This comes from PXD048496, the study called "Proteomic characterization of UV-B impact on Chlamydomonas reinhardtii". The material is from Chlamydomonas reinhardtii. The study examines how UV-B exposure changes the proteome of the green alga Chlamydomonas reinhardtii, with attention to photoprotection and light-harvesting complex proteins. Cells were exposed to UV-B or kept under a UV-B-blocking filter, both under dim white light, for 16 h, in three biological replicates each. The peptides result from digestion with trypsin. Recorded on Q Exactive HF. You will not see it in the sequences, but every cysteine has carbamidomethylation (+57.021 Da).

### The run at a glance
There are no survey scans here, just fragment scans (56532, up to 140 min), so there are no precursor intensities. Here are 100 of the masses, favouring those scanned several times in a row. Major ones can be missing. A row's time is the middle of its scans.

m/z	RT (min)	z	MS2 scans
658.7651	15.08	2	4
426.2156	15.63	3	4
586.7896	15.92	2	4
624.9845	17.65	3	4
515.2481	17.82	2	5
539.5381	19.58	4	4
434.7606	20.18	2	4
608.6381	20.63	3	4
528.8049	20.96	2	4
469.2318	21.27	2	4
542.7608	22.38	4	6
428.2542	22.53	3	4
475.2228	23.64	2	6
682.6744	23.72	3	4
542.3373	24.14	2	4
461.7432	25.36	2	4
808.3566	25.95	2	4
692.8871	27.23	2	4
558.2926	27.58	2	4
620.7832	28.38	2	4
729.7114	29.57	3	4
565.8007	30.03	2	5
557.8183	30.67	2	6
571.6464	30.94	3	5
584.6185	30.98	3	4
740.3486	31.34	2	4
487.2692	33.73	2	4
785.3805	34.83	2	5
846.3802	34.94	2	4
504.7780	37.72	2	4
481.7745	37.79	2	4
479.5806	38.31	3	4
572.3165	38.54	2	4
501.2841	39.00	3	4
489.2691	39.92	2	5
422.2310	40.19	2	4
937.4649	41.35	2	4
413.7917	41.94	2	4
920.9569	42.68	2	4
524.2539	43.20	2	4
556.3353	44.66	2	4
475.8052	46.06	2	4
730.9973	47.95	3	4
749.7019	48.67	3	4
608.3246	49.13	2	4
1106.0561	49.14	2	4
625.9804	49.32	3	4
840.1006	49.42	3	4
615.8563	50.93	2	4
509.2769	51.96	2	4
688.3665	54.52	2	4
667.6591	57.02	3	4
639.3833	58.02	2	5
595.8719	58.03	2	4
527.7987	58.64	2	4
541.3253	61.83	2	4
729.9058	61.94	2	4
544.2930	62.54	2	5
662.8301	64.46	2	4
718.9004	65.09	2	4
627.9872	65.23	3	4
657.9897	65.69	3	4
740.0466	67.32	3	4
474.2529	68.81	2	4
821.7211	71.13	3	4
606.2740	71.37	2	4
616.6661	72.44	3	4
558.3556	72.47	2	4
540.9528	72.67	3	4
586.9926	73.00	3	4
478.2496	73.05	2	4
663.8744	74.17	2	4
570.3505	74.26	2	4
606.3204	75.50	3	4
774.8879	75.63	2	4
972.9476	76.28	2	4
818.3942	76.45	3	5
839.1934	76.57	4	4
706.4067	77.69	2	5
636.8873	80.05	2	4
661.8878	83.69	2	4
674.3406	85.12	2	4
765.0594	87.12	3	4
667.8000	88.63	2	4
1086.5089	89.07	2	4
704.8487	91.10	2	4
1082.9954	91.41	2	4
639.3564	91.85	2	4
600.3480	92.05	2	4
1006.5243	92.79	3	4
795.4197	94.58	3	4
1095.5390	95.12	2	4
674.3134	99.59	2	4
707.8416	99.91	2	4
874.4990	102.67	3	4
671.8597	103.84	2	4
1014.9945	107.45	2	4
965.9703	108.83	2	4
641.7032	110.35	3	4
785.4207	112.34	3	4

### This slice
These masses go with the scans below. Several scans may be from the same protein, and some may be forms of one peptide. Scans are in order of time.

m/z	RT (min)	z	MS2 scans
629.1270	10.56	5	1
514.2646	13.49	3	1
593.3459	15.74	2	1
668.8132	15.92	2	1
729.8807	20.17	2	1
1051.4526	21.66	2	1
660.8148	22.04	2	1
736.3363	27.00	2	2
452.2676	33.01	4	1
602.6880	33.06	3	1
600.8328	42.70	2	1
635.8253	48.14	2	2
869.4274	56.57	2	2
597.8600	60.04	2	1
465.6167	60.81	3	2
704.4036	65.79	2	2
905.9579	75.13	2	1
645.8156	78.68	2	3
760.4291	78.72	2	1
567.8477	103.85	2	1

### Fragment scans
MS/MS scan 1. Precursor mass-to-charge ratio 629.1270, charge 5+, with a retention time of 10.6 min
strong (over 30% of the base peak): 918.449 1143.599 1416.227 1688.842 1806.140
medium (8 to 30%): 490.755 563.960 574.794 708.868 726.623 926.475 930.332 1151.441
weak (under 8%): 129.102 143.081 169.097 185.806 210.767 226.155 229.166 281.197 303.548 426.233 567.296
Peak identities:
y10 918.449
y12 +PK 1143.599
y19^2 926.475
y28^2 1416.227
b2 +AA 143.081
y1-H2O 129.102
int. AP 169.097
int. KP 226.155
int. PAKE 426.233
Call: AAPAPAKEEEKPAPAPAKEDPKPAEAAASSSK (prob. 0.60) / another sequence or form (prob. 0.40)
Protein: Uncharacterized protein (CHLRE_11g478800v5, A0A2K3D8I4), if the peptide is right

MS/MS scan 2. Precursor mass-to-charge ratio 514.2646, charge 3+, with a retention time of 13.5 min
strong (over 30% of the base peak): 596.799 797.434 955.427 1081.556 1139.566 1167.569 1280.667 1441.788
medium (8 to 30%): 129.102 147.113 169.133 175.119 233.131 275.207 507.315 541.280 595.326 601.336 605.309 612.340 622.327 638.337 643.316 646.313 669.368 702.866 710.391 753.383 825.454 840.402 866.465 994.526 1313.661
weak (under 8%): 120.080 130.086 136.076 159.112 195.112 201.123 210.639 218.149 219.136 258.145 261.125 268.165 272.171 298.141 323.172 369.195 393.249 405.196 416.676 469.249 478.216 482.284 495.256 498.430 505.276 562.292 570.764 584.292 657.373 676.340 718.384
Peak identities:
y1 +K 147.113
y2 +A 218.149
y6 753.383
y7 +I 866.465
y8^2 +A 469.249
y9 +G 994.526
y10 +S 1081.556
y10^2 541.280
y11^2 +Q 605.309
y12 +A 1280.667
b2 +M[Oxidation]L 261.125
y1-H2O 129.102
y1-NH3 130.086
y2-NH3 201.123
y11-NH3^2 596.799
b3-CH4SO 268.165
a2 233.131
imm(Y) 136.076
Call: M[Oxidation]LAQSGAIDRYTAK (prob. 0.99)
Protein: Uncharacterized protein (CHLRE_16g670973v5, A8JBE2)

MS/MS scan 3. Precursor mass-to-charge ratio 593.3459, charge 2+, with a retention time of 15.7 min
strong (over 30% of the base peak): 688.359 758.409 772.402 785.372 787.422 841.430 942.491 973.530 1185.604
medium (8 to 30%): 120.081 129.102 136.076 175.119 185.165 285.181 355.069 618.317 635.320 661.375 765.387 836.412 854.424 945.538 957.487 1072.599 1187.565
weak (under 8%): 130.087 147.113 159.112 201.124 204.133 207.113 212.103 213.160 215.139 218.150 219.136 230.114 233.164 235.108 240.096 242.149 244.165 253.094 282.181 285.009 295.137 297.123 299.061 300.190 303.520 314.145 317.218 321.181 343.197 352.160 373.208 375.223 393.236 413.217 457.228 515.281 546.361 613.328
Peak identities:
y1 +K 147.113
y3 +VE 375.223
y6 +GQQ 688.359
y7 +V 787.422
y9 +SV 973.530
y10 +V 1072.599
b2 +IV 213.160
b3 +S 300.190
y1-H2O 129.102
y1-NH3 130.087
y5-H2O 613.328
b3-H2O 282.181
a2 185.165
int. GQQ 314.145
int. SVVG 343.197
Call: IVSVVGQQVEK (prob. 0.99)
Protein: Myosin heavy chain (CHLRE_16g658650v5, A0A2K3CTD1)

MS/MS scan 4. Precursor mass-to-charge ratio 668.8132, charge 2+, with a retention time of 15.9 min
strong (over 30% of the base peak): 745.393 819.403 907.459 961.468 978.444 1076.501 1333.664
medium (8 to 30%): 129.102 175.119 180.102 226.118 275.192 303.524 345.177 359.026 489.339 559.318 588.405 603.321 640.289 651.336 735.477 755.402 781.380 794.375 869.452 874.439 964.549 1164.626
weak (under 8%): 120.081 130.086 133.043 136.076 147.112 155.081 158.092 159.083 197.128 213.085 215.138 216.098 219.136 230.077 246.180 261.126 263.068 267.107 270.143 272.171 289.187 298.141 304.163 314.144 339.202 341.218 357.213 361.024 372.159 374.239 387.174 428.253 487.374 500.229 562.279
Peak identities:
y1 +K 147.112
y2 +V 246.180
y3 +Q 374.239
y5 +GQ 559.318
y6 +W 745.393
y7 +E 874.439
y8 +S 961.468
y9 +D 1076.501
b2 +IM[Oxidation] 261.126
y1-H2O 129.102
y1-NH3 130.086
y3-NH3 357.213
b2-CH4SO 197.128
int. GQQ 314.144
Call: IM[Oxidation]DSEWGQQVK (prob. 0.99)
Protein: indole-3-glycerol-phosphate synthase (CHLRE_13g602350v5, A0A2K3D197)
Another precursor seems to contribute: TAAENDFVTLKK, 2+, precursor 668.86. Ions: y4 489.339, y5 588.405, y6 735.477, y8 964.549, y10 1164.626

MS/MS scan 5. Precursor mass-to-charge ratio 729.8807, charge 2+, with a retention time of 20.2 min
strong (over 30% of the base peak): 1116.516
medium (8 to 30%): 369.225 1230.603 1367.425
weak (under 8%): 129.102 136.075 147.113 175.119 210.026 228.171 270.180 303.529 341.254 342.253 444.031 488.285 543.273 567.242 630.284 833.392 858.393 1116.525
Peak identities:
y1 +K 147.113
y4 +NNL 488.285
b7 630.284
b9 +DI 858.393
y1-H2O 129.102
Call: [Formyl]-GASSGNKDIINNLK (prob. 0.35) / another sequence or form (prob. 0.65)
Protein: Uncharacterized protein (CHLRE_11g478800v5, A0A2K3D8I4), if the peptide is right

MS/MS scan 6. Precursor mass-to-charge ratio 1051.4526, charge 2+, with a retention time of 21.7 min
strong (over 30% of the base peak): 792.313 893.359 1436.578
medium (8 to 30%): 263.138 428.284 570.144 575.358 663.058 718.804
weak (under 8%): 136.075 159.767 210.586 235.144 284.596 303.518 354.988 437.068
Peak identities:
y7 792.313
y8 +T 893.359
y13 1436.578
y13^2 718.804
b2 +VY 263.138
a2 235.144
imm(Y) 136.075
Call: VYAFGGAPTCGQTPSDDCAK (prob. 0.60) / another sequence or form (prob. 0.40)
Protein: Kelch repeat protein (CHLRE_03g192350v5, A8IWE8), if the peptide is right

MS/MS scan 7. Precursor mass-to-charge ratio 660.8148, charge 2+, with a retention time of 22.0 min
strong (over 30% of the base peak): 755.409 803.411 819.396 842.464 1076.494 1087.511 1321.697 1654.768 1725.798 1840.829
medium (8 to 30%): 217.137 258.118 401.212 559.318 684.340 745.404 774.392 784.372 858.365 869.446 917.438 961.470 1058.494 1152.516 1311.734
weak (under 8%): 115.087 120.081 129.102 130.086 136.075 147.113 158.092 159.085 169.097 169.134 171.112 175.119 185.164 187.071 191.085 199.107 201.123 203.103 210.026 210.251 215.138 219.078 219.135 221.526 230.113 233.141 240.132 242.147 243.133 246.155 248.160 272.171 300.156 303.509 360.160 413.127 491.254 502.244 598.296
Compared with scan 4, the neutral mass is about 16.00 Da lighter. The peaks in common include scan 4's y1, y5, y6, y8 and y9.
Peak identities:
y1 +K 147.113
y5 559.318
y6 +W 745.404
y8 +SE 961.470
y9 +D 1076.494
b3 +IMD 360.160
y1-H2O 129.102
y1-NH3 130.086
y9-H2O 1058.494
a2 217.137
Call: IMDSEWGQQVK (prob. 0.98)
Protein: indole-3-glycerol-phosphate synthase (CHLRE_13g602350v5, A0A2K3D197)

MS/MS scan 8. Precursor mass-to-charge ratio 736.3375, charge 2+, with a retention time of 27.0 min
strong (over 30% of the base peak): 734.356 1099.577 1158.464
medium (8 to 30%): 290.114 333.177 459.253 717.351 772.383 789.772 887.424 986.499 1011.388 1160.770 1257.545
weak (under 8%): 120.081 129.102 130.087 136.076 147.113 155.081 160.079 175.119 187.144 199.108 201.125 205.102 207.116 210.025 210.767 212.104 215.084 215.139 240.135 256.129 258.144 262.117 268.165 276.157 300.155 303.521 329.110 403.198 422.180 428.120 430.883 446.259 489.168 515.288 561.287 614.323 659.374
Peak identities:
y1 +R 175.119
y3 +SC 422.180
y8 1011.388
y9 +F 1158.464
y10 +V 1257.545
b2 +TL 215.139
b6-H2O 717.351
a2 187.144
imm(F) 120.081
Call: TLVFCNTVDSCR (prob. 0.90)
Protein: DEAD box RNA helicase (CHLRE_01g033832v5, A0A2K3E6X5)

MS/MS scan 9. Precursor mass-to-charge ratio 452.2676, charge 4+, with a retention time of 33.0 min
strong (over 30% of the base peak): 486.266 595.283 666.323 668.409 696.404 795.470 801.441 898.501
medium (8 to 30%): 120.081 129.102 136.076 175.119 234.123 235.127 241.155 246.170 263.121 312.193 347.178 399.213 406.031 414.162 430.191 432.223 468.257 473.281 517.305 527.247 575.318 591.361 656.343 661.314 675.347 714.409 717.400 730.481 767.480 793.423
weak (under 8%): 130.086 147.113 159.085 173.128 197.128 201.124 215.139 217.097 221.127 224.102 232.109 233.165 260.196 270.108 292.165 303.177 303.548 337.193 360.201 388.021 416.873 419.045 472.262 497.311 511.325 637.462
Peak identities:
y1 +K 147.113
y7 714.409
y8 +S 801.441
y9 +P 898.501
b4 486.266
b5^2 +P 292.165
b6 +I 696.404
b7 +V 795.470
y1-H2O 129.102
y1-NH3 130.086
b4-H2O 468.257
b4-NH3^2 235.127
a6 668.409
a7 767.480
int. PSGGD 414.162
int. PSGGDL 527.247
Call: RLESPIVLPSGGDLKPK (prob. 0.99)
Protein: Uncharacterized protein (CHLRE_13g576760v5, A0A2K3D023)

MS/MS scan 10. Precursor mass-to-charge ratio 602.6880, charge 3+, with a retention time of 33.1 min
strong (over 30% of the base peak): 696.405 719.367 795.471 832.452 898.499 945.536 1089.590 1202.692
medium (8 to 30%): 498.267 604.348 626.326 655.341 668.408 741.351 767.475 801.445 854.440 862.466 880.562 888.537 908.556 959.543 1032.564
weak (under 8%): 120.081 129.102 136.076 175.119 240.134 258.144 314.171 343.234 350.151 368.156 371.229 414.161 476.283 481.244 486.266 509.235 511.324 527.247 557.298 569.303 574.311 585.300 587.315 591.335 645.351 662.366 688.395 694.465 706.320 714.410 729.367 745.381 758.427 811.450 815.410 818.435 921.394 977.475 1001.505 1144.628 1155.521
Same neutral mass as scan 9, at another charge and at about the same time. Shared peaks include scan 9's b4, b6, b7, y7, y8 and y9.
Peak identities:
y7 714.410
y8 +S 801.445
y9 +P 898.499
b4 486.266
b6 +PI 696.405
b7 +V 795.471
b8 +L 908.556
y1-H2O 129.102
a6 668.408
a7 767.475
a8 880.562
int. PSGGD 414.161
int. PSGGDL 527.247
Call: RLESPIVLPSGGDLKPK (prob. 0.90)
Protein: Uncharacterized protein (CHLRE_13g576760v5, A0A2K3D023)

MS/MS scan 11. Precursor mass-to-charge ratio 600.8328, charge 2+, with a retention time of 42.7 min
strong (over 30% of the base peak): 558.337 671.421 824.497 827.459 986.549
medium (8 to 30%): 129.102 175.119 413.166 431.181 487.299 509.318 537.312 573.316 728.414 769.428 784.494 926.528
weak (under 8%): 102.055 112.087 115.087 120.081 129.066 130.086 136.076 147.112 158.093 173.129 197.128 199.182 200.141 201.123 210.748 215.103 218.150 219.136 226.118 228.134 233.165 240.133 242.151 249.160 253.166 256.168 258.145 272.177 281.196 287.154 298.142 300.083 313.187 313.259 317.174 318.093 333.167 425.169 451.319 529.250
Peak identities:
y1 +R 175.119
y5 487.299
y6 +A 558.337
y7 +L 671.421
y8 +L 784.494
y10 +DS 986.549
b2 +VD 215.103
y1-NH3 158.093
int. AGL 242.151
int. LAA 256.168
int. DDS-H2O 300.083
int. LAAG 313.187
int. DDS 318.093
int. DDSL 431.181
imm(R-NH3) 112.087
Call: VDDSLLAAGLAR (prob. 0.99)
Protein: isoleucine--tRNA ligase (CHLRE_16g651750v5, A8J9F3)

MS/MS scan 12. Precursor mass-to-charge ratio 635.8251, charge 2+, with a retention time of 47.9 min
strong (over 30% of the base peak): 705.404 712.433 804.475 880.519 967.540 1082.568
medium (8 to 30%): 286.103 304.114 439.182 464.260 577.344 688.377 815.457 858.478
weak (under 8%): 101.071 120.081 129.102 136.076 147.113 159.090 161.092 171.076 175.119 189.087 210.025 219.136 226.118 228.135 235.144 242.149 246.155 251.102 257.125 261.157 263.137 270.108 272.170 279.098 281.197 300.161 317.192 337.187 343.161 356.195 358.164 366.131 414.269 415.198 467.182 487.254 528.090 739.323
Peak identities:
y1 +R 175.119
y2 +A 246.155
y3 +A 317.192
y4 +F 464.260
y5 +L 577.344
y6 +Q 705.404
y7 +V 804.475
y8 +Y 967.540
y9 +D 1082.568
b2 +TS 189.087
b3 +D 304.114
b4 +Y 467.182
y3-NH3 300.161
y6-NH3 688.377
b2-H2O 171.076
b3-H2O 286.103
a2 161.092
a4 439.182
int. VQ 228.135
int. YV-CO 235.144
int. QL 242.149
int. DY-CO 251.102
int. YV 263.137
int. DY 279.098
int. SDY 366.131
imm(Q) 101.071
imm(F) 120.081
imm(Y) 136.076
Call: TSDYVQLFAAR (prob. 0.99)
Protein: Uncharacterized protein (CHLRE_08g360900v5, A8J493)

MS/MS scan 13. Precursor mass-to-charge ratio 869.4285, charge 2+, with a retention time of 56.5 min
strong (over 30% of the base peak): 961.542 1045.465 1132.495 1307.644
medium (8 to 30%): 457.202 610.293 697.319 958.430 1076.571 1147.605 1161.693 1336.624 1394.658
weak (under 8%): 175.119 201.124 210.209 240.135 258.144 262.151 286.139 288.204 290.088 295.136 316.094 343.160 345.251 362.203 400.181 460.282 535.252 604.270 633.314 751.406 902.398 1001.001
Peak identities:
y1 +R 175.119
y2 +L 288.204
y4 +AT 460.282
y6 +QY 751.406
y8 +PL 961.542
y9 +D 1076.571
y10 +A 1147.605
y11 +C 1307.644
b2 +SL 201.124
Call: SLETCADPLQYATLR (prob. 0.99)
Protein: isoleucine--tRNA ligase (CHLRE_16g651750v5, A8J9F3)

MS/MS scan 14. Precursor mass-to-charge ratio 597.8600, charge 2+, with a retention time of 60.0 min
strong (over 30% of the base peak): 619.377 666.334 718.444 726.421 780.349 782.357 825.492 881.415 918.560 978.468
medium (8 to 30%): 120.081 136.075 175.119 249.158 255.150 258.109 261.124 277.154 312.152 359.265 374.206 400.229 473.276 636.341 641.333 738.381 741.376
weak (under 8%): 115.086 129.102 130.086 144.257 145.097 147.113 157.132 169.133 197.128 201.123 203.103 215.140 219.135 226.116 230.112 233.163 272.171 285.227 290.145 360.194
Peak identities:
y1 +K 147.113
y3 +LV 359.265
y5 +PY 619.377
y6 +V 718.444
y8 +TV 918.560
b2 +LY 277.154
y1-H2O 129.102
y1-NH3 130.086
b3-H2O 360.194
a2 249.158
int. PYL 374.206
int. VPYL 473.276
imm(Y) 136.075
Call: LYTVVPYLVK (prob. 0.99)
Protein: isoleucine--tRNA ligase (CHLRE_16g651750v5, A8J9F3)

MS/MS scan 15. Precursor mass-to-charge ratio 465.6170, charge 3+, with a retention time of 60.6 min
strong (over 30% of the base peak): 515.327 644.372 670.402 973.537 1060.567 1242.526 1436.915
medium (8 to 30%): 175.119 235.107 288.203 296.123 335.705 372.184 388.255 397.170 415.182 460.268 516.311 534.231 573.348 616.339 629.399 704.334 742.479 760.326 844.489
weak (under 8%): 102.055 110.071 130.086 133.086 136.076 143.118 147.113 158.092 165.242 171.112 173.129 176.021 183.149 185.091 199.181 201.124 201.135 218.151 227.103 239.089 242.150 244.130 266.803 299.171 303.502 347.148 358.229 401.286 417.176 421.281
Peak identities:
y1 +K 147.113
y2 +A 218.151
y4 +GL 388.255
y5 +Q 516.311
y6 +L 629.399
y7 +L 742.479
b2 +DK 244.130
b3 +Q 372.184
y1-NH3 130.086
y2-NH3 201.124
b2-NH3 227.103
Call: DKQPLALLQGLAK (prob. 0.90)
Protein: indole-3-glycerol-phosphate synthase (CHLRE_13g602350v5, A0A2K3D197)

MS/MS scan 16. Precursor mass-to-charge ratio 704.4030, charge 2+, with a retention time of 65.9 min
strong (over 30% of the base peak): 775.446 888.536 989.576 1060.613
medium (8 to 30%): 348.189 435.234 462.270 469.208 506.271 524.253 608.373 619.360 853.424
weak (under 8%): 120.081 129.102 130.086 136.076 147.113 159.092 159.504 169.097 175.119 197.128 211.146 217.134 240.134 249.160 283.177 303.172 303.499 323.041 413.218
Peak identities:
y1 +R 175.119
y3 +PY 435.234
y4 +A 506.271
y5 +L 619.360
y7 +GV 775.446
y8 +L 888.536
y9 +T 989.576
y10 +A 1060.613
b3 +AYI 348.189
int. AP 169.097
imm(Y) 136.076
Call: AYIATLGVLAPYR (prob. 0.99)
Protein: Uncharacterized protein (CHLRE_02g101850v5, A8I4R4)

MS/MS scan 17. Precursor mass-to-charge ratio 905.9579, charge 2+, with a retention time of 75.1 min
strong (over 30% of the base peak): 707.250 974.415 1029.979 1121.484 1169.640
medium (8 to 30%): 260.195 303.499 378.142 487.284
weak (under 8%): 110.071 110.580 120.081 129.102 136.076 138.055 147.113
Peak identities:
y1 +K 147.113
y2 +L 260.195
b3 +[Gln->pyro-Glu]-QEH 378.142
b9 974.415
b10 +F 1121.484
y1-H2O 129.102
imm(H) 110.071
imm(F) 120.081
imm(Y) 136.076
Call: [Gln->pyro-Glu]-QEHPADAIEFPYAVLK (prob. 0.90)
Protein: SPX domain-containing protein (CHLRE_01g005500v5, A0A2K3E503)

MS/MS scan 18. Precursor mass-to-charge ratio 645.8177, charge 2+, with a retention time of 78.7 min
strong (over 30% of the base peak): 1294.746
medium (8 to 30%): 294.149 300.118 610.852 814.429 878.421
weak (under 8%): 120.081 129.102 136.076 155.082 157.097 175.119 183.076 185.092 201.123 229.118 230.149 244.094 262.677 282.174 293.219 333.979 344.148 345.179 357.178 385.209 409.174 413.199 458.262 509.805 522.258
Peak identities:
y2 +M[Oxidation]K 294.149
y3 +D 409.174
y4 +L 522.258
y7 +DQL 878.421
b2 +[Formyl]-GV 185.092
b3 +D 300.118
b4 +L 413.199
y1-H2O 129.102
y2-CH4SO 230.149
y4-CH4SO 458.262
y7-CH4SO 814.429
a2 157.097
a4 385.209
int. LDQ 357.178
Call: [Formyl]-GVDLDQLLDM[Oxidation]K (prob. 0.85) / another sequence or form (prob. 0.15)
Protein: Uncharacterized protein (CHLRE_08g360900v5, A8J493)

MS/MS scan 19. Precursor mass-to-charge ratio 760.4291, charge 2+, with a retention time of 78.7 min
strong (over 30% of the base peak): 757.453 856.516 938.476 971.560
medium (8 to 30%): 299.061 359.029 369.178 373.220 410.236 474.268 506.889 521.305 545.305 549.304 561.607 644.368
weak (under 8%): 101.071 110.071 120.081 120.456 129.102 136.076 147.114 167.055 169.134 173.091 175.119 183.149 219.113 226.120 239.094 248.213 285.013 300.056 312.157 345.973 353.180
Peak identities:
y1 +R 175.119
y3 +PT 373.220
y4 +T 474.268
y5 +A 545.305
y6 +V 644.368
y7 +L 757.453
y8 +V 856.516
y9 +D 971.560
b4 353.180
b6 +PV 549.304
a6 521.305
int. AT 173.091
int. AGP 226.120
int. PVD 312.157
int. GPVD 369.178
imm(Q) 101.071
Call: [Gln->pyro-Glu]-QLAGPVDVLVATPTR (prob. 0.99)
Protein: DEAD box RNA helicase (CHLRE_01g033832v5, A0A2K3E6X5)

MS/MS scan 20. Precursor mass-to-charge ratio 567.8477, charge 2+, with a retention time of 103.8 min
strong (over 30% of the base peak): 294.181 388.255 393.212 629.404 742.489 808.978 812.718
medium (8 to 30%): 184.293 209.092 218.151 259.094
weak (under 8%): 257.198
Relative to scan 15, the neutral mass is about 260.15 Da lighter. The peaks in common include that scan's y2, y4, y6 and y7.
Peak identities:
y2 +AK 218.151
y4 +GL 388.255
y6 +LQ 629.404
y7 +L 742.489
b2 +[Gln->pyro-Glu]-QP 209.092
b4 +LA 393.212
a3 294.181
Call: [Gln->pyro-Glu]-QPLALLQGLAK (prob. 0.99)
Protein: indole-3-glycerol-phosphate synthase (CHLRE_13g602350v5, A0A2K3D197)

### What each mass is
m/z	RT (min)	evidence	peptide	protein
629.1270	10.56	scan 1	AAPAPAKEEEKPAPAPAKEDPKPAEAAASSSK (uncertain)	Uncharacterized protein (A0A2K3D8I4), if the peptide is right
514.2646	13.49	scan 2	M[Oxidation]LAQSGAIDRYTAK	Uncharacterized protein (A8JBE2)
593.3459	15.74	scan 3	IVSVVGQQVEK	Myosin heavy chain (A0A2K3CTD1)
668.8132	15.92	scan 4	IM[Oxidation]DSEWGQQVK	indole-3-glycerol-phosphate synthase (A0A2K3D197)
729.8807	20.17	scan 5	[Formyl]-GASSGNKDIINNLK (only a guess)	Uncharacterized protein (A0A2K3D8I4), if the peptide is right
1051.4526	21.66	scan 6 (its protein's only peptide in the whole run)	VYAFGGAPTCGQTPSDDCAK (uncertain)	Kelch repeat protein (A8IWE8), if the peptide is right (rests on one peptide)
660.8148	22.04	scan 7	IMDSEWGQQVK	indole-3-glycerol-phosphate synthase (A0A2K3D197)
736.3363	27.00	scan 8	TLVFCNTVDSCR	DEAD box RNA helicase (A0A2K3E6X5)
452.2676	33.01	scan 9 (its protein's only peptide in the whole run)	RLESPIVLPSGGDLKPK	Uncharacterized protein (A0A2K3D023) (rests on one peptide)
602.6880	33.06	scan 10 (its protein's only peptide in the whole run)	RLESPIVLPSGGDLKPK	Uncharacterized protein (A0A2K3D023) (rests on one peptide)
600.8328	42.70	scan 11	VDDSLLAAGLAR	isoleucine--tRNA ligase (A8J9F3)
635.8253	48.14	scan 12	TSDYVQLFAAR	Uncharacterized protein (A8J493)
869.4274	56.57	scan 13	SLETCADPLQYATLR	isoleucine--tRNA ligase (A8J9F3)
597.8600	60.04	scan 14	LYTVVPYLVK	isoleucine--tRNA ligase (A8J9F3)
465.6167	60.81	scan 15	DKQPLALLQGLAK	indole-3-glycerol-phosphate synthase (A0A2K3D197)
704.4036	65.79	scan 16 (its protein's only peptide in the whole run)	AYIATLGVLAPYR	Uncharacterized protein (A8I4R4) (rests on one peptide)
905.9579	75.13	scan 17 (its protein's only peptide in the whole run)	[Gln->pyro-Glu]-QEHPADAIEFPYAVLK	SPX domain-containing protein (A0A2K3E503) (rests on one peptide)
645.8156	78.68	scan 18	[Formyl]-GVDLDQLLDM[Oxidation]K	Uncharacterized protein (A8J493)
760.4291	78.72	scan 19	[Gln->pyro-Glu]-QLAGPVDVLVATPTR	DEAD box RNA helicase (A0A2K3E6X5)
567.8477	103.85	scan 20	[Gln->pyro-Glu]-QPLALLQGLAK	indole-3-glycerol-phosphate synthase (A0A2K3D197)

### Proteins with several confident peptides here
- Scans 4, 7, 15 and 20: 3 peptides of indole-3-glycerol-phosphate synthase (CHLRE_13g602350v5, A0A2K3D197). These scans cover residues 88-100 and 280-290 of its 340 residues.
- Scans 8 and 19: 2 peptides of DEAD box RNA helicase (CHLRE_01g033832v5, A0A2K3E6X5). These scans cover residues 209-223 and 342-353 of its 615 residues.
- Scans 11, 13 and 14: 3 peptides of isoleucine--tRNA ligase (CHLRE_16g651750v5, A8J9F3). These scans cover residues 740-749, 899-913 and 998-1009 of its 1177 residues.
- Scans 12 and 18: 2 peptides of Uncharacterized protein (CHLRE_08g360900v5, A8J493). These scans cover residues 19-40 of its 145 residues.